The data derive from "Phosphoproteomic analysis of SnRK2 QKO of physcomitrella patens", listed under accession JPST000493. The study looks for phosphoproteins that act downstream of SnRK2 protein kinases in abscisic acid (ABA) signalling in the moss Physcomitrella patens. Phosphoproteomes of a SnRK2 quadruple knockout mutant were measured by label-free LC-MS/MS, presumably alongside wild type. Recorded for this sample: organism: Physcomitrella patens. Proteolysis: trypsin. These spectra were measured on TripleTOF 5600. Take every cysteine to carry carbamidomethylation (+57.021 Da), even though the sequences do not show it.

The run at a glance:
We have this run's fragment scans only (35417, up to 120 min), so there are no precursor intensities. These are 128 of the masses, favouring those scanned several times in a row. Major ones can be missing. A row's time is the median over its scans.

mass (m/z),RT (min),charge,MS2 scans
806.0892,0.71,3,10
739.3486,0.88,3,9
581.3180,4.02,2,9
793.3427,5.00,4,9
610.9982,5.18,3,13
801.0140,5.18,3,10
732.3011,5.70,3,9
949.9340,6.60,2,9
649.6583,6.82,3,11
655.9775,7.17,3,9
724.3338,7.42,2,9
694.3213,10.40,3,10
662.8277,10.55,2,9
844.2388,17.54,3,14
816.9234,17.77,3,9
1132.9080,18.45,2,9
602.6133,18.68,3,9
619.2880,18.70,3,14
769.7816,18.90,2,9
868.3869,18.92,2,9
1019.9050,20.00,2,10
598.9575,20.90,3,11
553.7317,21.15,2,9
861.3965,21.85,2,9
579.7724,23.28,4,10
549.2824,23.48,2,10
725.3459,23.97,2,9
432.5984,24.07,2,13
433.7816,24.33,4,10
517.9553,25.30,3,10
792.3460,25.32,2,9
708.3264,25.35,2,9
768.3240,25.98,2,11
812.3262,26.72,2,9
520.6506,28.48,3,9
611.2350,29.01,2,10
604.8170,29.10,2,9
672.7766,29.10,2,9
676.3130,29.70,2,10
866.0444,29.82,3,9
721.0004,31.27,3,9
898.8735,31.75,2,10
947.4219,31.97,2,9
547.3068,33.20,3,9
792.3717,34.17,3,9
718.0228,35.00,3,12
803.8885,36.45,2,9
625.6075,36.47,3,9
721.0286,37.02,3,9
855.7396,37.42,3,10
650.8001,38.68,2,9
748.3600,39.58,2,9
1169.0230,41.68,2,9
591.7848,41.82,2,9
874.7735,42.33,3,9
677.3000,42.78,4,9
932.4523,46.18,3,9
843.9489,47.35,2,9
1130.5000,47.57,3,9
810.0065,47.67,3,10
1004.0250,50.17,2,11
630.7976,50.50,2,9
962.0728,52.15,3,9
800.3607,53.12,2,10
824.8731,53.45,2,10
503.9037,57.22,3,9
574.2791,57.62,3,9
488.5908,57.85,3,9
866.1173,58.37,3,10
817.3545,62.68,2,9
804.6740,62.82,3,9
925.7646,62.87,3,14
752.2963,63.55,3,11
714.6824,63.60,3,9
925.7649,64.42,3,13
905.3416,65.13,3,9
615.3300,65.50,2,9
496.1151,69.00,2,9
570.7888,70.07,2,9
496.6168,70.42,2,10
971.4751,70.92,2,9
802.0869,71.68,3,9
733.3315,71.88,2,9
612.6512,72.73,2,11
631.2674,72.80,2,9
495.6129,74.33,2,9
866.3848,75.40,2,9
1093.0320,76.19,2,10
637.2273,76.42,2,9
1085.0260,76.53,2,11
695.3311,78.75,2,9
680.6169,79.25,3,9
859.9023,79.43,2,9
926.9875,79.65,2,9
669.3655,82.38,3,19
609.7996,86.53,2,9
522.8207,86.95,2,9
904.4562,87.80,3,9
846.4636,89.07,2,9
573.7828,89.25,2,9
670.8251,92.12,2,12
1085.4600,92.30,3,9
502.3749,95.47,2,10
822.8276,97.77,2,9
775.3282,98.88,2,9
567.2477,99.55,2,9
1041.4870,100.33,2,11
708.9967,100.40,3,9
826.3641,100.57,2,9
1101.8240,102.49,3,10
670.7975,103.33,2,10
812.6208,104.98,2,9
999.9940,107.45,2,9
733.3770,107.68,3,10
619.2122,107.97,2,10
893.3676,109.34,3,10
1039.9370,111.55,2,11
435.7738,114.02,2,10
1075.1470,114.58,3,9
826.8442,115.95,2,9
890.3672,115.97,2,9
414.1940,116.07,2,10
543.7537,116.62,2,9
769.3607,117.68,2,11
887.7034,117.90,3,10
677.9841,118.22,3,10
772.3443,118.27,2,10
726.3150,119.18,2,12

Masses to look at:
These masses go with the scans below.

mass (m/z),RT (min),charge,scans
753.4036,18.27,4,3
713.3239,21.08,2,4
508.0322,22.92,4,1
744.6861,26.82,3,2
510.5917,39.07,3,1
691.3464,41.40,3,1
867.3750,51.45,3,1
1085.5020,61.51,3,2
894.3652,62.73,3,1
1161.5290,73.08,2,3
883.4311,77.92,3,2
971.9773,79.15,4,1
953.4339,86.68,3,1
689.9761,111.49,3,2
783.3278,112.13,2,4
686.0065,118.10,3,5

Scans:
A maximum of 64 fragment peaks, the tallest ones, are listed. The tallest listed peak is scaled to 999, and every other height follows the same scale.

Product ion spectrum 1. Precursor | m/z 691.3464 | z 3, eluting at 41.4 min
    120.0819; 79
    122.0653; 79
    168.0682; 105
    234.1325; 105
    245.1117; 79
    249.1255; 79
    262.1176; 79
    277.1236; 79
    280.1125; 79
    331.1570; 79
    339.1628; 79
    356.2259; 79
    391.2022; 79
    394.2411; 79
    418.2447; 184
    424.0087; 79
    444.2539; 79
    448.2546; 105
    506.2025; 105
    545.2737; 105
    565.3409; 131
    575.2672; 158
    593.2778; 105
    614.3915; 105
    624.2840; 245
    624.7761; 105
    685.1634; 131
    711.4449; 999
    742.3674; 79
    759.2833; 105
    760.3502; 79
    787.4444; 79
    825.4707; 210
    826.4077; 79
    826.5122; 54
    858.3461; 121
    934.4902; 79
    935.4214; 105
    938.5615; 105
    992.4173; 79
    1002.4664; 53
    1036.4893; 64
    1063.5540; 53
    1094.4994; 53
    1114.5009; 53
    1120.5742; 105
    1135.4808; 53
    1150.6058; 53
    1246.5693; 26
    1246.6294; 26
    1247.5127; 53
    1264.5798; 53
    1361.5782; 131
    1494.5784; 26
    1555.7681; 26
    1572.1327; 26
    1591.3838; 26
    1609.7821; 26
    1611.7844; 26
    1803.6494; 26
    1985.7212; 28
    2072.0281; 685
Interpretation: GGS[Phospho]PKHDVFELNPPATVVK - 0.90
Annotated peaks:
    120.0819; 79 immonium F
    122.0653; 79 ?
    168.0682; 105 ?
    234.1325; 105 ?
    245.1117; 79 ?
    249.1255; 79 ?
    262.1176; 79 ?
    277.1236; 79 ?
    280.1125; 79 ?
    331.1570; 79 b7-H3PO4++
    339.1628; 79 ?
    356.2259; 79 y7++
    391.2022; 79 ?
    394.2411; 79 ?
    418.2447; 184 ?
    424.0087; 79 ?
    444.2539; 79 ?
    448.2546; 105 ?
    506.2025; 105 ?
    545.2737; 105 ?
    565.3409; 131 ?
    575.2672; 158 ?
    593.2778; 105 ?
    614.3915; 105 y6
    624.2840; 245 b11++
    624.7761; 105 ?
    685.1634; 131 ?
    711.4449; 999 y7
    742.3674; 79 ?
    759.2833; 105 b7
    760.3502; 79 ?
    787.4444; 79 ?
    825.4707; 210 y8
    826.4077; 79 ?
    826.5122; 54 ?
    858.3461; 121 b8
    934.4902; 79 ?
    935.4214; 105 ?
    938.5615; 105 y9
    992.4173; 79 ?
    1002.4664; 53 ?
    1036.4893; 64 b10-H3PO4
    1063.5540; 53 ?
    1094.4994; 53 ?
    1114.5009; 53 ?
    1120.5742; 105 ?
    1135.4808; 53 ?
    1150.6058; 53 ?
    1246.5693; 26 ?
    1246.6294; 26 ?
    1247.5127; 53 ?
    1264.5798; 53 ?
    1361.5782; 131 b12
    1494.5784; 26 ?
    1555.7681; 26 ?
    1572.1327; 26 ?
    1591.3838; 26 ?
    1609.7821; 26 ?
    1611.7844; 26 ?
    1803.6494; 26 ?
    1985.7212; 28 ?
    2072.0281; 685 precursor

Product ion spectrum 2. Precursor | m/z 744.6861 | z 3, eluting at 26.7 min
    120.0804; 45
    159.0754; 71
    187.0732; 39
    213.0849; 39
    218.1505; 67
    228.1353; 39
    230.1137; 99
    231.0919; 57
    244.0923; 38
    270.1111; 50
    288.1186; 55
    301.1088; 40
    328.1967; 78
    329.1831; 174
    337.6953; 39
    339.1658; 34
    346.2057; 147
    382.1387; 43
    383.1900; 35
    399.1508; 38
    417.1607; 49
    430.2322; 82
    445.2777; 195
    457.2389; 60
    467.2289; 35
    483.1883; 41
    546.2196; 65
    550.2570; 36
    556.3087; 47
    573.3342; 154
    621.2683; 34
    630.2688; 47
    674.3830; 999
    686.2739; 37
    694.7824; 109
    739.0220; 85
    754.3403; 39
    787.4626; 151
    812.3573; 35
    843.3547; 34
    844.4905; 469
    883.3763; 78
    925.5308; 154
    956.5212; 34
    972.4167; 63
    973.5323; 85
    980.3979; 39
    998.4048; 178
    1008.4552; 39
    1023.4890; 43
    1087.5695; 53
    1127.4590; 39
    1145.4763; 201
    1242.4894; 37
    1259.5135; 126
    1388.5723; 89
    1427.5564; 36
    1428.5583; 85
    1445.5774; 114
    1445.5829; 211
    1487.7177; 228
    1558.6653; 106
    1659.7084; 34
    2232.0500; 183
Interpretation: DATEVTHEDFNEGITQVQAK - 0.99
Annotated peaks:
    120.0804; 45 immonium F
    159.0754; 71 a2
    187.0732; 39 b2
    213.0849; 39 ?
    218.1505; 67 y2
    228.1353; 39 int(QV)
    230.1137; 99 int(TQ)
    231.0919; 57 ?
    244.0923; 38 int(NE)
    270.1111; 50 b3-H2O
    288.1186; 55 b3
    301.1088; 40 ?
    328.1967; 78 y3-H2O
    329.1831; 174 y3-NH3
    337.6953; 39 y6++
    339.1658; 34 ?
    346.2057; 147 y3
    382.1387; 43 int(HED)
    383.1900; 35 ?
    399.1508; 38 b4-H2O
    417.1607; 49 b4
    430.2322; 82 ?
    445.2777; 195 y4
    457.2389; 60 int(TQVQ)
    467.2289; 35 ?
    483.1883; 41 ?
    546.2196; 65 ?
    550.2570; 36 ?
    556.3087; 47 y5-NH3
    573.3342; 154 y5
    621.2683; 34 ?
    630.2688; 47 b11++
    674.3830; 999 y6
    686.2739; 37 b12-NH3++
    694.7824; 109 b12++
    739.0220; 85 ?
    754.3403; 39 b7
    787.4626; 151 y7
    812.3573; 35 ?
    843.3547; 34 ?
    844.4905; 469 y8
    883.3763; 78 b8
    925.5308; 154 ?
    956.5212; 34 ?
    972.4167; 63 ?
    973.5323; 85 y9
    980.3979; 39 b9-H2O
    998.4048; 178 b9
    1008.4552; 39 ?
    1023.4890; 43 y18++
    1087.5695; 53 y10
    1127.4590; 39 b10-H2O
    1145.4763; 201 b10
    1242.4894; 37 b11-NH3
    1259.5135; 126 b11
    1388.5723; 89 b12
    1427.5564; 36 b13-H2O
    1428.5583; 85 b13-NH3
    1445.5774; 114 ?
    1445.5829; 211 b13
    1487.7177; 228 ?
    1558.6653; 106 b14
    1659.7084; 34 b15
    2232.0500; 183 precursor

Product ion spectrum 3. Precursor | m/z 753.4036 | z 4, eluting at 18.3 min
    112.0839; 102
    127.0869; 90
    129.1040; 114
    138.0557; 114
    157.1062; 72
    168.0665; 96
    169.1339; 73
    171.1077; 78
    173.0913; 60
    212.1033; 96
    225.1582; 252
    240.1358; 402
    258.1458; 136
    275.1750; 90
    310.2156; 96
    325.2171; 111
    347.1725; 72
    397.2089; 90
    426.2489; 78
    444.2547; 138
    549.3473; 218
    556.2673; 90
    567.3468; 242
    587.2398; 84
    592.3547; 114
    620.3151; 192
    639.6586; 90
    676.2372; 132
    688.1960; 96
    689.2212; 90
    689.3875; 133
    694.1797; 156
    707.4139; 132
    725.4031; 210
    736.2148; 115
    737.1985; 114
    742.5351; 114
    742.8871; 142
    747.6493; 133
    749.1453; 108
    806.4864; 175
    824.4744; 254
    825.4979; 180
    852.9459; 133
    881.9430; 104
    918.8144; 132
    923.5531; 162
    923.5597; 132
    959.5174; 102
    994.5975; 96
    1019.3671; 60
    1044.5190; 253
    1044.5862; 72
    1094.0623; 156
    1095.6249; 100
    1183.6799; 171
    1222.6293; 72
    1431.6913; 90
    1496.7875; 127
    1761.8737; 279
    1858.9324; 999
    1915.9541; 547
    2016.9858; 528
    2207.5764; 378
Interpretation: EKPVIGTVVATGPGGYGEDGERKPLEVQK - 0.90
Annotated peaks:
    112.0839; 102 ?
    127.0869; 90 ?
    129.1040; 114 y1-H2O
    138.0557; 114 ?
    157.1062; 72 ?
    168.0665; 96 ?
    169.1339; 73 ?
    171.1077; 78 ?
    173.0913; 60 int(AT)
    212.1033; 96 int(GPG)
    225.1582; 252 ?
    240.1358; 402 b2-H2O
    258.1458; 136 b2
    275.1750; 90 y2
    310.2156; 96 int(PVI)
    325.2171; 111 ?
    347.1725; 72 ?
    397.2089; 90 ?
    426.2489; 78 ?
    444.2547; 138 ?
    549.3473; 218 b5-H2O
    556.2673; 90 ?
    567.3468; 242 b5
    587.2398; 84 ?
    592.3547; 114 y10++
    620.3151; 192 y17+++
    639.6586; 90 ?
    676.2372; 132 ?
    688.1960; 96 ?
    689.2212; 90 ?
    689.3875; 133 ?
    694.1797; 156 ?
    707.4139; 132 b7-H2O
    725.4031; 210 ?
    736.2148; 115 ?
    737.1985; 114 ?
    742.5351; 114 ?
    742.8871; 142 y13++
    747.6493; 133 ?
    749.1453; 108 precursor-NH3++++
    806.4864; 175 b8-H2O
    824.4744; 254 b8
    825.4979; 180 ?
    852.9459; 133 y15++
    881.9430; 104 ?
    918.8144; 132 ?
    923.5531; 162 b9
    923.5597; 132 ?
    959.5174; 102 ?
    994.5975; 96 b10
    1019.3671; 60 ?
    1044.5190; 253 y20++
    1044.5862; 72 ?
    1094.0623; 156 y21++
    1095.6249; 100 b11
    1183.6799; 171 y10
    1222.6293; 72 y24++
    1431.6913; 90 ?
    1496.7875; 127 ?
    1761.8737; 279 y16
    1858.9324; 999 y17
    1915.9541; 547 y18
    2016.9858; 528 y19
    2207.5764; 378 ?

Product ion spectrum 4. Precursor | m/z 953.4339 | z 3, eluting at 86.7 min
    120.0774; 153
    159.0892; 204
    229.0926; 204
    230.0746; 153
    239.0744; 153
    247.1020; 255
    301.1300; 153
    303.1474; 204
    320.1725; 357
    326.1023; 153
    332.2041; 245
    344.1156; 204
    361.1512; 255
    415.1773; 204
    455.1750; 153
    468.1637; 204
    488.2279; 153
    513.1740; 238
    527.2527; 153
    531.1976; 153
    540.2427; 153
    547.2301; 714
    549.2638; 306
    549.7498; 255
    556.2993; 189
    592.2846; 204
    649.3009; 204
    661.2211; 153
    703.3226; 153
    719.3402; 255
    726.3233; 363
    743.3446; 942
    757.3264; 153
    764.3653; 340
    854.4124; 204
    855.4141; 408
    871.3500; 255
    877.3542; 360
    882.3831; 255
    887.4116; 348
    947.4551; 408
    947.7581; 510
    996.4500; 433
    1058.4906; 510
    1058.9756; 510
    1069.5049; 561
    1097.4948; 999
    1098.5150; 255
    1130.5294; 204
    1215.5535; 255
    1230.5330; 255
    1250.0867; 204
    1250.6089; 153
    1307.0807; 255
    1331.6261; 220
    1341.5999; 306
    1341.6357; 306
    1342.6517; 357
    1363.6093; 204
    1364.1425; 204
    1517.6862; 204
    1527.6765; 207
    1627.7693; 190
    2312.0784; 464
Interpretation: YRPSSQYNTPFWTTNQGSPVWNNN - 0.99
Annotated peaks:
    120.0774; 153 ?
    159.0892; 204 immonium W
    229.0926; 204 y2-H2O
    230.0746; 153 y2-NH3
    239.0744; 153 ?
    247.1020; 255 y2
    301.1300; 153 int(WN)
    303.1474; 204 b2-NH3
    320.1725; 357 b2
    326.1023; 153 ?
    332.2041; 245 ?
    344.1156; 204 y3-NH3
    361.1512; 255 y3
    415.1773; 204 ?
    455.1750; 153 ?
    468.1637; 204 ?
    488.2279; 153 ?
    513.1740; 238 ?
    527.2527; 153 ?
    531.1976; 153 ?
    540.2427; 153 b9-H2O++
    547.2301; 714 y4
    549.2638; 306 b9++
    549.7498; 255 ?
    556.2993; 189 ?
    592.2846; 204 ?
    649.3009; 204 ?
    661.2211; 153 ?
    703.3226; 153 ?
    719.3402; 255 b6
    726.3233; 363 y6-NH3
    743.3446; 942 y6
    757.3264; 153 ?
    764.3653; 340 b12++
    854.4124; 204 ?
    855.4141; 408 ?
    871.3500; 255 ?
    877.3542; 360 ?
    882.3831; 255 ?
    887.4116; 348 y8
    947.4551; 408 ?
    947.7581; 510 precursor-NH3+++
    996.4500; 433 b8
    1058.4906; 510 b18++
    1058.9756; 510 ?
    1069.5049; 561 a9
    1097.4948; 999 b9
    1098.5150; 255 ?
    1130.5294; 204 ?
    1215.5535; 255 ?
    1230.5330; 255 y11
    1250.0867; 204 ?
    1250.6089; 153 ?
    1307.0807; 255 ?
    1331.6261; 220 ?
    1341.5999; 306 ?
    1341.6357; 306 b11
    1342.6517; 357 ?
    1363.6093; 204 b23++
    1364.1425; 204 ?
    1517.6862; 204 y13
    1527.6765; 207 b12
    1627.7693; 190 ?
    2312.0784; 464 b20

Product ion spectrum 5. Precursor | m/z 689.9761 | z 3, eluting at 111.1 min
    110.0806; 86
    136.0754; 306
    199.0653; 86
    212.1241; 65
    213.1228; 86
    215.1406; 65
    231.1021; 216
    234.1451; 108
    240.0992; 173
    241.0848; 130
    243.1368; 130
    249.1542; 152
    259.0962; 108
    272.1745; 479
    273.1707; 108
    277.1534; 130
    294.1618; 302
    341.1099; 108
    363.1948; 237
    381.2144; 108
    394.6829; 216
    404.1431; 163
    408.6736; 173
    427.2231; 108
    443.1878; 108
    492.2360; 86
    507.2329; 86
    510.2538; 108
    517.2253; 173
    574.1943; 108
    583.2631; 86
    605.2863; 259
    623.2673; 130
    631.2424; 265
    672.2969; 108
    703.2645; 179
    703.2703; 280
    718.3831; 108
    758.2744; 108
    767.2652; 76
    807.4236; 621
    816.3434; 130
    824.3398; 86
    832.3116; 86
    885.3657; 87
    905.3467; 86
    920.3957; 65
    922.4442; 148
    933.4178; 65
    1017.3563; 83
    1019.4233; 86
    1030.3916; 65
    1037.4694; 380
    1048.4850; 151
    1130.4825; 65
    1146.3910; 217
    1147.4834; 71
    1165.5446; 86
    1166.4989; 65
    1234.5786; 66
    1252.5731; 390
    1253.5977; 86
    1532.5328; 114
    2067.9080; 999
Interpretation: RHS[Phospho]QNISQDDPTVEFSK - 0.99
Annotated peaks:
    110.0806; 86 ?
    136.0754; 306 ?
    199.0653; 86 ?
    212.1241; 65 ?
    213.1228; 86 ?
    215.1406; 65 ?
    231.1021; 216 ?
    234.1451; 108 y2
    240.0992; 173 ?
    241.0848; 130 ?
    243.1368; 130 ?
    249.1542; 152 ?
    259.0962; 108 ?
    272.1745; 479 ?
    273.1707; 108 ?
    277.1534; 130 ?
    294.1618; 302 b2
    341.1099; 108 ?
    363.1948; 237 b3-H3PO4
    381.2144; 108 y3
    394.6829; 216 ?
    404.1431; 163 ?
    408.6736; 173 b6++
    427.2231; 108 ?
    443.1878; 108 b7-H2O++
    492.2360; 86 y4-H2O
    507.2329; 86 ?
    510.2538; 108 y4
    517.2253; 173 ?
    574.1943; 108 ?
    583.2631; 86 y10++
    605.2863; 259 b5-H3PO4
    623.2673; 130 ?
    631.2424; 265 b10++
    672.2969; 108 ?
    703.2645; 179 b5
    703.2703; 280 ?
    718.3831; 108 b6-H3PO4
    758.2744; 108 ?
    767.2652; 76 ?
    807.4236; 621 y7
    816.3434; 130 b6
    824.3398; 86 ?
    832.3116; 86 ?
    885.3657; 87 b7-H2O
    905.3467; 86 ?
    920.3957; 65 ?
    922.4442; 148 y8
    933.4178; 65 ?
    1017.3563; 83 ?
    1019.4233; 86 ?
    1030.3916; 65 ?
    1037.4694; 380 y9
    1048.4850; 151 b9-H3PO4
    1130.4825; 65 ?
    1146.3910; 217 ?
    1147.4834; 71 ?
    1165.5446; 86 y10
    1166.4989; 65 ?
    1234.5786; 66 y11-H2O
    1252.5731; 390 y11
    1253.5977; 86 ?
    1532.5328; 114 ?
    2067.9080; 999 precursor

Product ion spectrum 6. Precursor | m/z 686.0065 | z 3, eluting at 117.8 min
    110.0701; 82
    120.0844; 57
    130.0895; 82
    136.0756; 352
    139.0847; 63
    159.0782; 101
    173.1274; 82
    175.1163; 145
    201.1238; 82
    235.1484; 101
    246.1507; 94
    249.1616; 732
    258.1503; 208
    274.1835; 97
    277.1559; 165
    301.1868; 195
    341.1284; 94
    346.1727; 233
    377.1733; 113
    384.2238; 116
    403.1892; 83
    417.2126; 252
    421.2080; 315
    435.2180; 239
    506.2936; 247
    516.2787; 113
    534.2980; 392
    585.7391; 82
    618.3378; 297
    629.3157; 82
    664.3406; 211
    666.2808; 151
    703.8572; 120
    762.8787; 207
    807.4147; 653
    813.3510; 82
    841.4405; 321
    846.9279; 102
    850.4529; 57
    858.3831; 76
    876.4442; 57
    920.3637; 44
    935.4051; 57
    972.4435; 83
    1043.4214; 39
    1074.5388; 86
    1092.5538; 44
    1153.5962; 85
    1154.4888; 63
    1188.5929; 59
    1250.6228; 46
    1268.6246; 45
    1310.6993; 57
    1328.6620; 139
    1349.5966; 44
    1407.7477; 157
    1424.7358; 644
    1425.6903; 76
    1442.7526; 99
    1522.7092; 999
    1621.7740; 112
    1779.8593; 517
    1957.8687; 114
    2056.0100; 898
Interpretation: YISAVPPPTRS[Phospho]PPHVSDR - 0.95
Annotated peaks:
    110.0701; 82 immonium H
    120.0844; 57 ?
    130.0895; 82 ?
    136.0756; 352 immonium Y
    139.0847; 63 ?
    159.0782; 101 int(SA)
    173.1274; 82 int(IS-CO)
    175.1163; 145 y1
    201.1238; 82 int(IS)
    235.1484; 101 ?
    246.1507; 94 ?
    249.1616; 732 a2
    258.1503; 208 ?
    274.1835; 97 ?
    277.1559; 165 b2
    301.1868; 195 ?
    341.1284; 94 ?
    346.1727; 233 b3-H2O
    377.1733; 113 y3
    384.2238; 116 ?
    403.1892; 83 ?
    417.2126; 252 b4-H2O
    421.2080; 315 ?
    435.2180; 239 b4
    506.2936; 247 ?
    516.2787; 113 b5-H2O
    534.2980; 392 b5
    585.7391; 82 ?
    618.3378; 297 ?
    629.3157; 82 ?
    664.3406; 211 y12-H3PO4++
    666.2808; 151 ?
    703.8572; 120 ?
    762.8787; 207 ?
    807.4147; 653 y7
    813.3510; 82 ?
    841.4405; 321 y16-H3PO4++
    846.9279; 102 y15++
    850.4529; 57 ?
    858.3831; 76 ?
    876.4442; 57 y8-H3PO4
    920.3637; 44 ?
    935.4051; 57 ?
    972.4435; 83 ?
    1043.4214; 39 ?
    1074.5388; 86 ?
    1092.5538; 44 ?
    1153.5962; 85 ?
    1154.4888; 63 ?
    1188.5929; 59 ?
    1250.6228; 46 ?
    1268.6246; 45 ?
    1310.6993; 57 ?
    1328.6620; 139 b12-H2O
    1349.5966; 44 ?
    1407.7477; 157 ?
    1424.7358; 644 y13-H3PO4
    1425.6903; 76 y12
    1442.7526; 99 ?
    1522.7092; 999 y13
    1621.7740; 112 y14
    1779.8593; 517 y16
    1957.8687; 114 ?
    2056.0100; 898 precursor

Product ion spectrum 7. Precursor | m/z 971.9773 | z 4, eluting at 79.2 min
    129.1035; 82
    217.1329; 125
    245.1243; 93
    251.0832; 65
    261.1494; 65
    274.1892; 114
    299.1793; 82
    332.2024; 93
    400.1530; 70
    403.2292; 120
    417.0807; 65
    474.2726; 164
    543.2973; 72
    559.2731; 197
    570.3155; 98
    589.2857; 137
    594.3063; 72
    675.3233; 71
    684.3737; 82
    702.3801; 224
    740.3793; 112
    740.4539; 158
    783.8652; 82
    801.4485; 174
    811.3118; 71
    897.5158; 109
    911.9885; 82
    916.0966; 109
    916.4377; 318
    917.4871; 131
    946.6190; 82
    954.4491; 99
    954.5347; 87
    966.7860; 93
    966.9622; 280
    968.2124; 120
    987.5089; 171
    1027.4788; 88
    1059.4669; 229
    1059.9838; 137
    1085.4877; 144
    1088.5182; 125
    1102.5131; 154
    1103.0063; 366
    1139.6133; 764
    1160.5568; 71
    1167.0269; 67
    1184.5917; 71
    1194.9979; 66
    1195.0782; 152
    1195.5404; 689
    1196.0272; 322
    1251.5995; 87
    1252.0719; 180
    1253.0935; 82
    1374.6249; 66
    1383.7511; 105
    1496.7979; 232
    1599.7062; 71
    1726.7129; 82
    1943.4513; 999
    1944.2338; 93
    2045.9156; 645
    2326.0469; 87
Interpretation: KIGQLSLGGGGGNPFLGQSAGQQSDHSM[Oxidation]ATADVIDAEVR - 0.90
Annotated peaks:
    129.1035; 82 ?
    217.1329; 125 ?
    245.1243; 93 ?
    251.0832; 65 ?
    261.1494; 65 ?
    274.1892; 114 y2
    299.1793; 82 ?
    332.2024; 93 ?
    400.1530; 70 ?
    403.2292; 120 y3
    417.0807; 65 ?
    474.2726; 164 y4
    543.2973; 72 ?
    559.2731; 197 ?
    570.3155; 98 b13++
    589.2857; 137 y5
    594.3063; 72 ?
    675.3233; 71 ?
    684.3737; 82 y6-H2O
    702.3801; 224 y6
    740.3793; 112 ?
    740.4539; 158 b7
    783.8652; 82 ?
    801.4485; 174 y7
    811.3118; 71 ?
    897.5158; 109 ?
    911.9885; 82 b20-NH3++
    916.0966; 109 y26+++
    916.4377; 318 y26+++ 13C
    917.4871; 131 ?
    946.6190; 82 ?
    954.4491; 99 ?
    954.5347; 87 ?
    966.7860; 93 b30+++
    966.9622; 280 ?
    968.2124; 120 ?
    987.5089; 171 y9
    1027.4788; 88 ?
    1059.4669; 229 ?
    1059.9838; 137 ?
    1085.4877; 144 ?
    1088.5182; 125 ?
    1102.5131; 154 y21++
    1103.0063; 366 y21++ 13C
    1139.6133; 764 b13
    1160.5568; 71 ?
    1167.0269; 67 ?
    1184.5917; 71 ?
    1194.9979; 66 ?
    1195.0782; 152 ?
    1195.5404; 689 ?
    1196.0272; 322 ?
    1251.5995; 87 y24++
    1252.0719; 180 ?
    1253.0935; 82 ?
    1374.6249; 66 ?
    1383.7511; 105 b15
    1496.7979; 232 b16
    1599.7062; 71 ?
    1726.7129; 82 ?
    1943.4513; 999 ?
    1944.2338; 93 ?
    2045.9156; 645 y19
    2326.0469; 87 ?

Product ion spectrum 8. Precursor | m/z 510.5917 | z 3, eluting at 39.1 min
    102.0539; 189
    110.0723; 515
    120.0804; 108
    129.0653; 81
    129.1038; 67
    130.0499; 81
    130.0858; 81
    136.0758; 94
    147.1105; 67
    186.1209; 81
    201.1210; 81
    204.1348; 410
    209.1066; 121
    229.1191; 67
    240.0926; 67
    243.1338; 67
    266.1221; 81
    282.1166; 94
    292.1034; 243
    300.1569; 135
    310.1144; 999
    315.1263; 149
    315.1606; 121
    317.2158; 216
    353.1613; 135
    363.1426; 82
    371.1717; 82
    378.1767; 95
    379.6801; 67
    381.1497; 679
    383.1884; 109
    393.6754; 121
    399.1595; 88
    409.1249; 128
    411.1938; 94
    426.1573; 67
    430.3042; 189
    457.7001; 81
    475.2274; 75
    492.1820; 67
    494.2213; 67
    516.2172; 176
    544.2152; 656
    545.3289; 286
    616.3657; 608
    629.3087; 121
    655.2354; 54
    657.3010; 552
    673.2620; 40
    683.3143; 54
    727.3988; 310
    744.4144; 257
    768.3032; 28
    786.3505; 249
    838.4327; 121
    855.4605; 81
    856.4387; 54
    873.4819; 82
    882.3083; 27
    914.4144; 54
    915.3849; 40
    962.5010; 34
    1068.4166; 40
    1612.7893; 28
Interpretation: DGHAYLEQADLLGK - 0.99
Annotated peaks:
    102.0539; 189 immonium E
    110.0723; 515 immonium H
    120.0804; 108 ?
    129.0653; 81 ?
    129.1038; 67 y1-H2O
    130.0499; 81 ?
    130.0858; 81 y1-NH3
    136.0758; 94 immonium Y
    147.1105; 67 y1
    186.1209; 81 ?
    201.1210; 81 ?
    204.1348; 410 y2
    209.1066; 121 ?
    229.1191; 67 int(DL)
    240.0926; 67 ?
    243.1338; 67 int(LE)
    266.1221; 81 ?
    282.1166; 94 a3
    292.1034; 243 b3-H2O
    300.1569; 135 int(ADL)
    310.1144; 999 b3
    315.1263; 149 ?
    315.1606; 121 ?
    317.2158; 216 y3
    353.1613; 135 ?
    363.1426; 82 b4-H2O
    371.1717; 82 ?
    378.1767; 95 ?
    379.6801; 67 ?
    381.1497; 679 b4
    383.1884; 109 ?
    393.6754; 121 b7++
    399.1595; 88 ?
    409.1249; 128 ?
    411.1938; 94 ?
    426.1573; 67 ?
    430.3042; 189 y4
    457.7001; 81 b8++
    475.2274; 75 ?
    492.1820; 67 ?
    494.2213; 67 ?
    516.2172; 176 a5
    544.2152; 656 b5
    545.3289; 286 y5
    616.3657; 608 y6
    629.3087; 121 a6
    655.2354; 54 ?
    657.3010; 552 b6
    673.2620; 40 ?
    683.3143; 54 b13-H2O++
    727.3988; 310 y7-NH3
    744.4144; 257 y7
    768.3032; 28 ?
    786.3505; 249 b7
    838.4327; 121 ?
    855.4605; 81 y8-H2O
    856.4387; 54 y8-NH3
    873.4819; 82 y8
    882.3083; 27 ?
    914.4144; 54 b8
    915.3849; 40 ?
    962.5010; 34 ?
    1068.4166; 40 ?
    1612.7893; 28 ?

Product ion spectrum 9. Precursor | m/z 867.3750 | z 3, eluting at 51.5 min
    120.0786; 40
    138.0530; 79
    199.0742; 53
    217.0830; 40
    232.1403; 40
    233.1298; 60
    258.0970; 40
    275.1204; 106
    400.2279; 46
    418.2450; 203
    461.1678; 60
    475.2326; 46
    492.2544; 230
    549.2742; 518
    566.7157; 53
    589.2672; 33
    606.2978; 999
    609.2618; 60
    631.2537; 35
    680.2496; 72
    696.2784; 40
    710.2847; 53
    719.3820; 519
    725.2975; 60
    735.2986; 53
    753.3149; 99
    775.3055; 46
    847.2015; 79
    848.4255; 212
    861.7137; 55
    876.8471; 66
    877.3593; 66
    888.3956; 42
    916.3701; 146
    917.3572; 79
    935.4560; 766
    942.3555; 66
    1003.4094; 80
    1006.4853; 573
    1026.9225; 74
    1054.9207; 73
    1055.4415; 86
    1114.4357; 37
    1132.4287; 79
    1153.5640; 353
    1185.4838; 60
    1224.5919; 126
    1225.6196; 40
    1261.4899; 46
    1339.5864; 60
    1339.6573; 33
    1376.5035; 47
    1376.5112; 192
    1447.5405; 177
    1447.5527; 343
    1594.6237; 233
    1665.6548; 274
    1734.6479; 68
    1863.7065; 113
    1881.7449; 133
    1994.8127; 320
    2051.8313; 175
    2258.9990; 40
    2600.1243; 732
Interpretation: HHGYNSGYSEEDAFASELGGPYGR - 0.99
Annotated peaks:
    120.0786; 40 immonium F
    138.0530; 79 ?
    199.0742; 53 ?
    217.0830; 40 int(SE)
    232.1403; 40 y2
    233.1298; 60 ?
    258.0970; 40 ?
    275.1204; 106 b2
    400.2279; 46 ?
    418.2450; 203 ?
    461.1678; 60 ?
    475.2326; 46 y4-NH3
    492.2544; 230 y4
    549.2742; 518 y5
    566.7157; 53 b10++
    589.2672; 33 y6-NH3
    606.2978; 999 y6
    609.2618; 60 b5
    631.2537; 35 b11++
    680.2496; 72 b12-NH3++
    696.2784; 40 b6
    710.2847; 53 ?
    719.3820; 519 y7
    725.2975; 60 ?
    735.2986; 53 b7-H2O
    753.3149; 99 b7
    775.3055; 46 ?
    847.2015; 79 ?
    848.4255; 212 y8
    861.7137; 55 precursor-NH3+++
    876.8471; 66 b16++
    877.3593; 66 ?
    888.3956; 42 ?
    916.3701; 146 b8
    917.3572; 79 ?
    935.4560; 766 y9
    942.3555; 66 ?
    1003.4094; 80 b9
    1006.4853; 573 y10
    1026.9225; 74 ?
    1054.9207; 73 b20++
    1055.4415; 86 ?
    1114.4357; 37 b10-H2O
    1132.4287; 79 b10
    1153.5640; 353 y11
    1185.4838; 60 ?
    1224.5919; 126 y12
    1225.6196; 40 ?
    1261.4899; 46 b11
    1339.5864; 60 ?
    1339.6573; 33 ?
    1376.5035; 47 ?
    1376.5112; 192 b12
    1447.5405; 177 ?
    1447.5527; 343 b13
    1594.6237; 233 b14
    1665.6548; 274 b15
    1734.6479; 68 b16-H2O
    1863.7065; 113 b17-H2O
    1881.7449; 133 b17
    1994.8127; 320 b18
    2051.8313; 175 b19
    2258.9990; 40 ?
    2600.1243; 732 ?

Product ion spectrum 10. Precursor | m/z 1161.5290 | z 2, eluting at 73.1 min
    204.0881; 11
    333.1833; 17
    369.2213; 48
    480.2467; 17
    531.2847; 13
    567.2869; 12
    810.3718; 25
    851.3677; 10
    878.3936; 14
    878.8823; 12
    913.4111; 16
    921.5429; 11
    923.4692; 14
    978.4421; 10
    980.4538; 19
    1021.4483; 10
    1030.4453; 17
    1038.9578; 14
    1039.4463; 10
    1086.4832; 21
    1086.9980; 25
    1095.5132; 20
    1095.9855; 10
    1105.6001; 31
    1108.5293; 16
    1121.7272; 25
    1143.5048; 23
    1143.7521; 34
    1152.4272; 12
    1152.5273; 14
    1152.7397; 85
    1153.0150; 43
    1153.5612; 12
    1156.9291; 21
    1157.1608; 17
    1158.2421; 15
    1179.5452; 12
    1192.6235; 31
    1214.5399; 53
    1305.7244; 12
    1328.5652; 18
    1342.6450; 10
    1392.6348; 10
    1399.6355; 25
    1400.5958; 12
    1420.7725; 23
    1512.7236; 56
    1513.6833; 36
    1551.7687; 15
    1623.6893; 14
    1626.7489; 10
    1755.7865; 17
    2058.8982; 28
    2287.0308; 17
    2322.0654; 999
Interpretation: VEEINHEEYANALNESFSIN - 0.99
Annotated peaks:
    204.0881; 11 ?
    333.1833; 17 y3
    369.2213; 48 ?
    480.2467; 17 y4
    531.2847; 13 ?
    567.2869; 12 y5
    810.3718; 25 y7
    851.3677; 10 ?
    878.3936; 14 b15++
    878.8823; 12 ?
    913.4111; 16 b16-NH3++
    921.5429; 11 ?
    923.4692; 14 y8
    978.4421; 10 ?
    980.4538; 19 b8
    1021.4483; 10 ?
    1030.4453; 17 b18-NH3++
    1038.9578; 14 b18++
    1039.4463; 10 ?
    1086.4832; 21 b19-H2O++
    1086.9980; 25 b19-NH3++
    1095.5132; 20 b19++
    1095.9855; 10 ?
    1105.6001; 31 ?
    1108.5293; 16 y10
    1121.7272; 25 ?
    1143.5048; 23 b9
    1143.7521; 34 ?
    1152.4272; 12 ?
    1152.5273; 14 precursor-H2O++
    1152.7397; 85 ?
    1153.0150; 43 precursor-NH3++
    1153.5612; 12 ?
    1156.9291; 21 ?
    1157.1608; 17 ?
    1158.2421; 15 ?
    1179.5452; 12 y11
    1192.6235; 31 ?
    1214.5399; 53 b10
    1305.7244; 12 ?
    1328.5652; 18 b11
    1342.6450; 10 y12
    1392.6348; 10 ?
    1399.6355; 25 b12
    1400.5958; 12 ?
    1420.7725; 23 ?
    1512.7236; 56 b13
    1513.6833; 36 ?
    1551.7687; 15 ?
    1623.6893; 14 ?
    1626.7489; 10 b14
    1755.7865; 17 b15
    2058.8982; 28 b18-H2O
    2287.0308; 17 ?
    2322.0654; 999 precursor

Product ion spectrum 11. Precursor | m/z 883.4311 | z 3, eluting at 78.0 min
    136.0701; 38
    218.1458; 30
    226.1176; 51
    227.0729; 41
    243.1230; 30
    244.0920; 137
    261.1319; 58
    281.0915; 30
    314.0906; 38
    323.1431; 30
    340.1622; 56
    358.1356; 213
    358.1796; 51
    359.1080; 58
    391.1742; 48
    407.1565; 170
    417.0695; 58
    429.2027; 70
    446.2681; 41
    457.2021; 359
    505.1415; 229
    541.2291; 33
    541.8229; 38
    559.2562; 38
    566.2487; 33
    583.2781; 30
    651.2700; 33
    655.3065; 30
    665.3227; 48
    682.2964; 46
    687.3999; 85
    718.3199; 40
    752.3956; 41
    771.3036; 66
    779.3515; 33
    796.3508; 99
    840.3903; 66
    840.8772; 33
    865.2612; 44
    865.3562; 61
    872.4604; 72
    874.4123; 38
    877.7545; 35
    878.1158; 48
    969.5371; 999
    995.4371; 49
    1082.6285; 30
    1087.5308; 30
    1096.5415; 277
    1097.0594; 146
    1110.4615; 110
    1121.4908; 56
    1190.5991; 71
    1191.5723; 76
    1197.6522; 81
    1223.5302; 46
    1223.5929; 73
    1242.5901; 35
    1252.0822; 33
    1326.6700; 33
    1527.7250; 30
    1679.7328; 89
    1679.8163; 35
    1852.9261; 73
Interpretation: DQNVPQNPEVSNEDLPGQLQDLAK - 0.90
Annotated peaks:
    136.0701; 38 ?
    218.1458; 30 y2
    226.1176; 51 int(PQ)
    227.0729; 41 ?
    243.1230; 30 ?
    244.0920; 137 b2
    261.1319; 58 ?
    281.0915; 30 ?
    314.0906; 38 ?
    323.1431; 30 ?
    340.1622; 56 int(PQN)
    358.1356; 213 b3
    358.1796; 51 ?
    359.1080; 58 ?
    391.1742; 48 ?
    407.1565; 170 ?
    417.0695; 58 ?
    429.2027; 70 ?
    446.2681; 41 y4
    457.2021; 359 b4
    505.1415; 229 ?
    541.2291; 33 ?
    541.8229; 38 y10++
    559.2562; 38 ?
    566.2487; 33 ?
    583.2781; 30 ?
    651.2700; 33 ?
    655.3065; 30 ?
    665.3227; 48 int(PQNPEV)
    682.2964; 46 ?
    687.3999; 85 y6
    718.3199; 40 ?
    752.3956; 41 ?
    771.3036; 66 ?
    779.3515; 33 ?
    796.3508; 99 b7
    840.3903; 66 ?
    840.8772; 33 ?
    865.2612; 44 ?
    865.3562; 61 ?
    872.4604; 72 ?
    874.4123; 38 ?
    877.7545; 35 precursor-NH3+++
    878.1158; 48 ?
    969.5371; 999 y9
    995.4371; 49 ?
    1082.6285; 30 y10
    1087.5308; 30 y20-H2O++
    1096.5415; 277 y20++
    1097.0594; 146 ?
    1110.4615; 110 ?
    1121.4908; 56 ?
    1190.5991; 71 ?
    1191.5723; 76 ?
    1197.6522; 81 y11
    1223.5302; 46 ?
    1223.5929; 73 ?
    1242.5901; 35 ?
    1252.0822; 33 ?
    1326.6700; 33 y12
    1527.7250; 30 ?
    1679.7328; 89 b15
    1679.8163; 35 ?
    1852.9261; 73 y17

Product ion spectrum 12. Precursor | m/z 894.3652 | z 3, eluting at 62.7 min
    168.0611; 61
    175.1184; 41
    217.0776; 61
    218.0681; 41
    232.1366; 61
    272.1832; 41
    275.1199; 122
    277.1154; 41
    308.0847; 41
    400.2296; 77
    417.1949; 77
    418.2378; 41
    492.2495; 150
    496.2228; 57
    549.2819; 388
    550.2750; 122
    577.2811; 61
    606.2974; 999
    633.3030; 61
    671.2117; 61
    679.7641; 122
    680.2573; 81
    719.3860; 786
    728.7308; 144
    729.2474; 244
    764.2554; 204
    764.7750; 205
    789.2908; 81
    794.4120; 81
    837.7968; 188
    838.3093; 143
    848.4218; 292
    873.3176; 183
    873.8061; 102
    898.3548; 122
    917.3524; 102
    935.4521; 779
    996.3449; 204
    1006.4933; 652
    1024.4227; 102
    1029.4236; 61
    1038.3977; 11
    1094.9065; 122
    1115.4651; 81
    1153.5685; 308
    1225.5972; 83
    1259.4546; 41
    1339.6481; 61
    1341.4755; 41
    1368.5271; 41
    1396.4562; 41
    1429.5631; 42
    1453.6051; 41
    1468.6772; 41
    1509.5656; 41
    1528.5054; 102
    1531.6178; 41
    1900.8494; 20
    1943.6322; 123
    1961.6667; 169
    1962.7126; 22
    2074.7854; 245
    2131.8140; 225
Interpretation: HHGYNS[Phospho]GYSEEDAFASELGGPYGR with an M+1 precursor - 0.70; else HHGYNSGYS[Phospho]EEDAFASELGGPYGR with an M+1 precursor - 0.20; else HHGY[Phospho]NSGYSEEDAFASELGGPYGR with an M+1 precursor - 0.05
The doubt is over which residue is modified.
Annotated peaks (best match):
    168.0611; 61 ?
    175.1184; 41 y1
    217.0776; 61 ?
    218.0681; 41 ?
    232.1366; 61 y2
    272.1832; 41 ?
    275.1199; 122 b2
    277.1154; 41 ?
    308.0847; 41 ?
    400.2296; 77 ?
    417.1949; 77 ?
    418.2378; 41 ?
    492.2495; 150 y4
    496.2228; 57 ?
    549.2819; 388 y5
    550.2750; 122 ?
    577.2811; 61 y11++
    606.2974; 999 y6
    633.3030; 61 ?
    671.2117; 61 ?
    679.7641; 122 b12-H3PO4++
    680.2573; 81 ?
    719.3860; 786 y7
    728.7308; 144 b12++
    729.2474; 244 ?
    764.2554; 204 b13++
    764.7750; 205 ?
    789.2908; 81 ?
    794.4120; 81 ?
    837.7968; 188 b14++
    838.3093; 143 ?
    848.4218; 292 y8
    873.3176; 183 b15++
    873.8061; 102 ?
    898.3548; 122 b8-H3PO4
    917.3524; 102 ?
    935.4521; 779 y9
    996.3449; 204 b8
    1006.4933; 652 y10
    1024.4227; 102 ?
    1029.4236; 61 ?
    1038.3977; 11 ?
    1094.9065; 122 b20++
    1115.4651; 81 ?
    1153.5685; 308 y11
    1225.5972; 83 ?
    1259.4546; 41 ?
    1339.6481; 61 y13
    1341.4755; 41 b11
    1368.5271; 41 ?
    1396.4562; 41 ?
    1429.5631; 42 b13-H3PO4
    1453.6051; 41 ?
    1468.6772; 41 y14
    1509.5656; 41 ?
    1528.5054; 102 ?
    1531.6178; 41 ?
    1900.8494; 20 ?
    1943.6322; 123 ?
    1961.6667; 169 b17
    1962.7126; 22 ?
    2074.7854; 245 b18
    2131.8140; 225 b19

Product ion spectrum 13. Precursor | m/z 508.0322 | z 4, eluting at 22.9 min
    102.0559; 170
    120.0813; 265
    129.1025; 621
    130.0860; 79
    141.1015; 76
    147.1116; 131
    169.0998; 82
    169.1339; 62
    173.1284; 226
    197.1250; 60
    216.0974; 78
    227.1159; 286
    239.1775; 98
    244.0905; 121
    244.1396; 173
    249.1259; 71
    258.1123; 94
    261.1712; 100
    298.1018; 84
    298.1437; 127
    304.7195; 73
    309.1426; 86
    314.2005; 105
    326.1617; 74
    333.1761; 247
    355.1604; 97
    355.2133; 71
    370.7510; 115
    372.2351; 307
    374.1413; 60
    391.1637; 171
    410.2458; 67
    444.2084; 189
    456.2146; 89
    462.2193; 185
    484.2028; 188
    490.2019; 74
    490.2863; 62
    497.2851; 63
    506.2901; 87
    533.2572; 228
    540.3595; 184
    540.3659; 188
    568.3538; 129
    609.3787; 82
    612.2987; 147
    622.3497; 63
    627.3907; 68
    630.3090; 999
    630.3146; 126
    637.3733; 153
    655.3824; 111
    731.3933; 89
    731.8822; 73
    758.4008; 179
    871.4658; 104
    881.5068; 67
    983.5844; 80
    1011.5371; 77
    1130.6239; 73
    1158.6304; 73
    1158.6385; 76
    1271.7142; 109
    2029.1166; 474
Interpretation: SRKPVSINEFLKPAEGEK - 0.99
Annotated peaks:
    102.0559; 170 immonium E
    120.0813; 265 immonium F
    129.1025; 621 y1-H2O
    130.0860; 79 y1-NH3
    141.1015; 76 ?
    147.1116; 131 y1
    169.0998; 82 ?
    169.1339; 62 ?
    173.1284; 226 ?
    197.1250; 60 ?
    216.0974; 78 int(NE-CO)
    227.1159; 286 b2-NH3
    239.1775; 98 ?
    244.0905; 121 int(NE)
    244.1396; 173 b2
    249.1259; 71 ?
    258.1123; 94 ?
    261.1712; 100 ?
    298.1018; 84 ?
    298.1437; 127 ?
    304.7195; 73 ?
    309.1426; 86 ?
    314.2005; 105 ?
    326.1617; 74 ?
    333.1761; 247 y3
    355.1604; 97 int(PAEG)
    355.2133; 71 b3-NH3
    370.7510; 115 ?
    372.2351; 307 b3
    374.1413; 60 ?
    391.1637; 171 int(NEF)
    410.2458; 67 ?
    444.2084; 189 y4-H2O
    456.2146; 89 ?
    462.2193; 185 y4
    484.2028; 188 int(PAEGE)
    490.2019; 74 ?
    490.2863; 62 ?
    497.2851; 63 b9-H2O++
    506.2901; 87 b9++
    533.2572; 228 y5
    540.3595; 184 a5
    540.3659; 188 ?
    568.3538; 129 b5
    609.3787; 82 ?
    612.2987; 147 y6-H2O
    622.3497; 63 ?
    627.3907; 68 a6
    630.3090; 999 y6
    630.3146; 126 ?
    637.3733; 153 b6-H2O
    655.3824; 111 b6
    731.3933; 89 y13++
    731.8822; 73 ?
    758.4008; 179 y7
    871.4658; 104 ?
    881.5068; 67 ?
    983.5844; 80 ?
    1011.5371; 77 ?
    1130.6239; 73 a10
    1158.6304; 73 b10
    1158.6385; 76 ?
    1271.7142; 109 b11
    2029.1166; 474 precursor

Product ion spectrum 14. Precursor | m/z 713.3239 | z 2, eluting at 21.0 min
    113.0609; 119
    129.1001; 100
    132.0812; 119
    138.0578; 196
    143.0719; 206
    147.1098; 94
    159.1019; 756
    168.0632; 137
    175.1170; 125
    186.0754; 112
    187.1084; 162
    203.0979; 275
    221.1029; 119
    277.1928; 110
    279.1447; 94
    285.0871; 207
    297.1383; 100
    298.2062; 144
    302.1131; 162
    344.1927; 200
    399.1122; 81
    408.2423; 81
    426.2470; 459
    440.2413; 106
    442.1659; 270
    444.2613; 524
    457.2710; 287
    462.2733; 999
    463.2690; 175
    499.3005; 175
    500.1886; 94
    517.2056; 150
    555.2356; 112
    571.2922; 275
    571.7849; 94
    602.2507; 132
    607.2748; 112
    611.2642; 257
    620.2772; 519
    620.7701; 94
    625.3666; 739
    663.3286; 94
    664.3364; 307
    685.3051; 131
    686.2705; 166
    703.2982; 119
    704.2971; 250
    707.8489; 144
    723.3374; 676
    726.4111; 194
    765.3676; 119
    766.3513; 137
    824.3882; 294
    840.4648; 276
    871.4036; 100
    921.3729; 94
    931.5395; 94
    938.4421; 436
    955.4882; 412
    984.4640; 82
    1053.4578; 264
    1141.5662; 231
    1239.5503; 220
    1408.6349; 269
Interpretation: SVWDNTPAIS[Phospho]QK - 0.99
Annotated peaks:
    113.0609; 119 ?
    129.1001; 100 y1-H2O
    132.0812; 119 ?
    138.0578; 196 ?
    143.0719; 206 ?
    147.1098; 94 ?
    159.1019; 756 ?
    168.0632; 137 ?
    175.1170; 125 ?
    186.0754; 112 ?
    187.1084; 162 b2
    203.0979; 275 ?
    221.1029; 119 ?
    277.1928; 110 ?
    279.1447; 94 ?
    285.0871; 207 ?
    297.1383; 100 ?
    298.2062; 144 ?
    302.1131; 162 int(WD)
    344.1927; 200 y3-H3PO4
    399.1122; 81 ?
    408.2423; 81 ?
    426.2470; 459 ?
    440.2413; 106 ?
    442.1659; 270 y3
    444.2613; 524 ?
    457.2710; 287 y4-H3PO4
    462.2733; 999 ?
    463.2690; 175 ?
    499.3005; 175 ?
    500.1886; 94 ?
    517.2056; 150 int(WDNT)
    555.2356; 112 ?
    571.2922; 275 y10-H3PO4++
    571.7849; 94 ?
    602.2507; 132 b5
    607.2748; 112 ?
    611.2642; 257 y10-H2O++
    620.2772; 519 y10++
    620.7701; 94 ?
    625.3666; 739 y6-H3PO4
    663.3286; 94 ?
    664.3364; 307 precursor-H3PO4++
    685.3051; 131 b6-H2O
    686.2705; 166 b6-NH3
    703.2982; 119 b6
    704.2971; 250 ?
    707.8489; 144 ?
    723.3374; 676 y6
    726.4111; 194 y7-H3PO4
    765.3676; 119 ?
    766.3513; 137 ?
    824.3882; 294 y7
    840.4648; 276 y8-H3PO4
    871.4036; 100 b8
    921.3729; 94 ?
    931.5395; 94 ?
    938.4421; 436 y8
    955.4882; 412 y9-H3PO4
    984.4640; 82 b9
    1053.4578; 264 y9
    1141.5662; 231 y10-H3PO4
    1239.5503; 220 y10
    1408.6349; 269 ?

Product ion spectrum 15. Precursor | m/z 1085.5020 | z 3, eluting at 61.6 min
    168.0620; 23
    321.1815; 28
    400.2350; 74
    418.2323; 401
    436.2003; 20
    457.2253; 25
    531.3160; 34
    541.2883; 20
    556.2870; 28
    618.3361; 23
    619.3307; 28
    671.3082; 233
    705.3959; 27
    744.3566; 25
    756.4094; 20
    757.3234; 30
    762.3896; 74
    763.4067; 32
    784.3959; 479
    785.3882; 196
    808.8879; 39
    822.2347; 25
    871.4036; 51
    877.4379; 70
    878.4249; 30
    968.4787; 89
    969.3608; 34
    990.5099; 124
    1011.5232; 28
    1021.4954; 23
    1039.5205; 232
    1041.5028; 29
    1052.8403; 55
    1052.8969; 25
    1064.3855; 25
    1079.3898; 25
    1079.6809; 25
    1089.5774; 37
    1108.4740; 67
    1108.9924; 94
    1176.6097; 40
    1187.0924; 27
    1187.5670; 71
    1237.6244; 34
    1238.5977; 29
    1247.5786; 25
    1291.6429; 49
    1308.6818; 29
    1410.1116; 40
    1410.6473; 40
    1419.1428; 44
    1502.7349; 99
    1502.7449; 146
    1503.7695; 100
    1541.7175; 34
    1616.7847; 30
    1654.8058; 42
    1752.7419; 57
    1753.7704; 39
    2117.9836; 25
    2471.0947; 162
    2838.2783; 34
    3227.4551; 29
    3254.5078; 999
Interpretation: RGNEVDIPSAPTAS[Phospho]YNPNDSVLDGSSLPSSK - 0.70; else RGNEVDIPSAPTASY[Phospho]NPNDSVLDGSSLPSSK - 0.25
The doubt is over which residue is modified.
Annotated peaks (best match):
    168.0620; 23 ?
    321.1815; 28 y3
    400.2350; 74 ?
    418.2323; 401 y4
    436.2003; 20 ?
    457.2253; 25 ?
    531.3160; 34 y5
    541.2883; 20 ?
    556.2870; 28 b5
    618.3361; 23 y6
    619.3307; 28 ?
    671.3082; 233 b6
    705.3959; 27 ?
    744.3566; 25 ?
    756.4094; 20 ?
    757.3234; 30 ?
    762.3896; 74 y8
    763.4067; 32 ?
    784.3959; 479 b7
    785.3882; 196 ?
    808.8879; 39 y16++
    822.2347; 25 ?
    871.4036; 51 ?
    877.4379; 70 y9
    878.4249; 30 ?
    968.4787; 89 b9
    969.3608; 34 ?
    990.5099; 124 y10
    1011.5232; 28 a10
    1021.4954; 23 b10-H2O
    1039.5205; 232 b10
    1041.5028; 29 ?
    1052.8403; 55 precursor-H3PO4+++
    1052.8969; 25 ?
    1064.3855; 25 ?
    1079.3898; 25 ?
    1079.6809; 25 ?
    1089.5774; 37 y11
    1108.4740; 67 y21++
    1108.9924; 94 ?
    1176.6097; 40 y12
    1187.0924; 27 ?
    1187.5670; 71 ?
    1237.6244; 34 b12
    1238.5977; 29 ?
    1247.5786; 25 ?
    1291.6429; 49 y13
    1308.6818; 29 ?
    1410.1116; 40 b27-H2O++
    1410.6473; 40 b27-NH3++
    1419.1428; 44 b27++
    1502.7349; 99 y15
    1502.7449; 146 ?
    1503.7695; 100 ?
    1541.7175; 34 ?
    1616.7847; 30 y16
    1654.8058; 42 b16-H3PO4
    1752.7419; 57 b16
    1753.7704; 39 ?
    2117.9836; 25 y21-H3PO4
    2471.0947; 162 y24
    2838.2783; 34 ?
    3227.4551; 29 ?
    3254.5078; 999 precursor

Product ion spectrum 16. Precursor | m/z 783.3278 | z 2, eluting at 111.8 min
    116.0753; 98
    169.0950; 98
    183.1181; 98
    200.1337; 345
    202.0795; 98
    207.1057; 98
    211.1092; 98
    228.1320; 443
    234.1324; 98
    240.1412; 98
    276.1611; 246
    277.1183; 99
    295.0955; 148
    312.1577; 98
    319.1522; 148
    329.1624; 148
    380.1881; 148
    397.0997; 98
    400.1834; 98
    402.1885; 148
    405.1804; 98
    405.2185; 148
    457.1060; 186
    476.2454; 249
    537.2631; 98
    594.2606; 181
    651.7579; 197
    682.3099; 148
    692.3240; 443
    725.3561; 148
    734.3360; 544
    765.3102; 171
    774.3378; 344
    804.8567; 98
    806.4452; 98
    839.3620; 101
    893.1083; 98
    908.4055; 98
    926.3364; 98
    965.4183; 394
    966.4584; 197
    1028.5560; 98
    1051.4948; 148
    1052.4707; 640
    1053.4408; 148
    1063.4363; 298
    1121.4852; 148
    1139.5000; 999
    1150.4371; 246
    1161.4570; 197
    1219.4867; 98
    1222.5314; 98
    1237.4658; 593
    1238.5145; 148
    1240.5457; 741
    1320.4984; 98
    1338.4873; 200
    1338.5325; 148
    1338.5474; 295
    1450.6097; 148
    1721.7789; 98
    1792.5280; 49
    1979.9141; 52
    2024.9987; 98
Interpretation: NLTSSGS[Phospho]FSEAETR - 0.98
Annotated peaks:
    116.0753; 98 ?
    169.0950; 98 ?
    183.1181; 98 ?
    200.1337; 345 ?
    202.0795; 98 ?
    207.1057; 98 ?
    211.1092; 98 b2-NH3
    228.1320; 443 b2
    234.1324; 98 ?
    240.1412; 98 ?
    276.1611; 246 ?
    277.1183; 99 ?
    295.0955; 148 ?
    312.1577; 98 b3-NH3
    319.1522; 148 ?
    329.1624; 148 ?
    380.1881; 148 ?
    397.0997; 98 ?
    400.1834; 98 ?
    402.1885; 148 ?
    405.1804; 98 ?
    405.2185; 148 ?
    457.1060; 186 ?
    476.2454; 249 y4
    537.2631; 98 ?
    594.2606; 181 ?
    651.7579; 197 ?
    682.3099; 148 ?
    692.3240; 443 y6
    725.3561; 148 ?
    734.3360; 544 precursor-H3PO4++
    765.3102; 171 ?
    774.3378; 344 ?
    804.8567; 98 ?
    806.4452; 98 ?
    839.3620; 101 ?
    893.1083; 98 ?
    908.4055; 98 y8-H3PO4
    926.3364; 98 ?
    965.4183; 394 y9-H3PO4
    966.4584; 197 ?
    1028.5560; 98 ?
    1051.4948; 148 ?
    1052.4707; 640 y10-H3PO4
    1053.4408; 148 ?
    1063.4363; 298 ?
    1121.4852; 148 ?
    1139.5000; 999 y11-H3PO4
    1150.4371; 246 y10
    1161.4570; 197 b11
    1219.4867; 98 y11-H2O
    1222.5314; 98 ?
    1237.4658; 593 y11
    1238.5145; 148 ?
    1240.5457; 741 y12-H3PO4
    1320.4984; 98 y12-H2O
    1338.4873; 200 ?
    1338.5325; 148 y12
    1338.5474; 295 ?
    1450.6097; 148 ?
    1721.7789; 98 ?
    1792.5280; 49 ?
    1979.9141; 52 ?
    2024.9987; 98 ?

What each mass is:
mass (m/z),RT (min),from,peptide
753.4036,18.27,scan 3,EKPVIGTVVATGPGGYGEDGERKPLEVQK
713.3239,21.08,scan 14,SVWDNTPAIS[Phospho]QK
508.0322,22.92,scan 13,SRKPVSINEFLKPAEGEK
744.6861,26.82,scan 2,DATEVTHEDFNEGITQVQAK
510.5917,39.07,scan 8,DGHAYLEQADLLGK
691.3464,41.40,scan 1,GGS[Phospho]PKHDVFELNPPATVVK
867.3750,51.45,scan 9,HHGYNSGYSEEDAFASELGGPYGR
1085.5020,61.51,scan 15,RGNEVDIPSAPTAS[Phospho]YNPNDSVLDGSSLPSSK (site uncertain)
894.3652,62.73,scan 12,HHGYNS[Phospho]GYSEEDAFASELGGPYGR with an M+1 precursor (site uncertain)
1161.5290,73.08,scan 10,VEEINHEEYANALNESFSIN
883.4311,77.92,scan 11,DQNVPQNPEVSNEDLPGQLQDLAK
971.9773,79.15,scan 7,KIGQLSLGGGGGNPFLGQSAGQQSDHSM[Oxidation]ATADVIDAEVR
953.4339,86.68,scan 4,YRPSSQYNTPFWTTNQGSPVWNNN
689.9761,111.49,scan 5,RHS[Phospho]QNISQDDPTVEFSK
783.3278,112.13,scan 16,NLTSSGS[Phospho]FSEAETR
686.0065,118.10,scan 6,YISAVPPPTRS[Phospho]PPHVSDR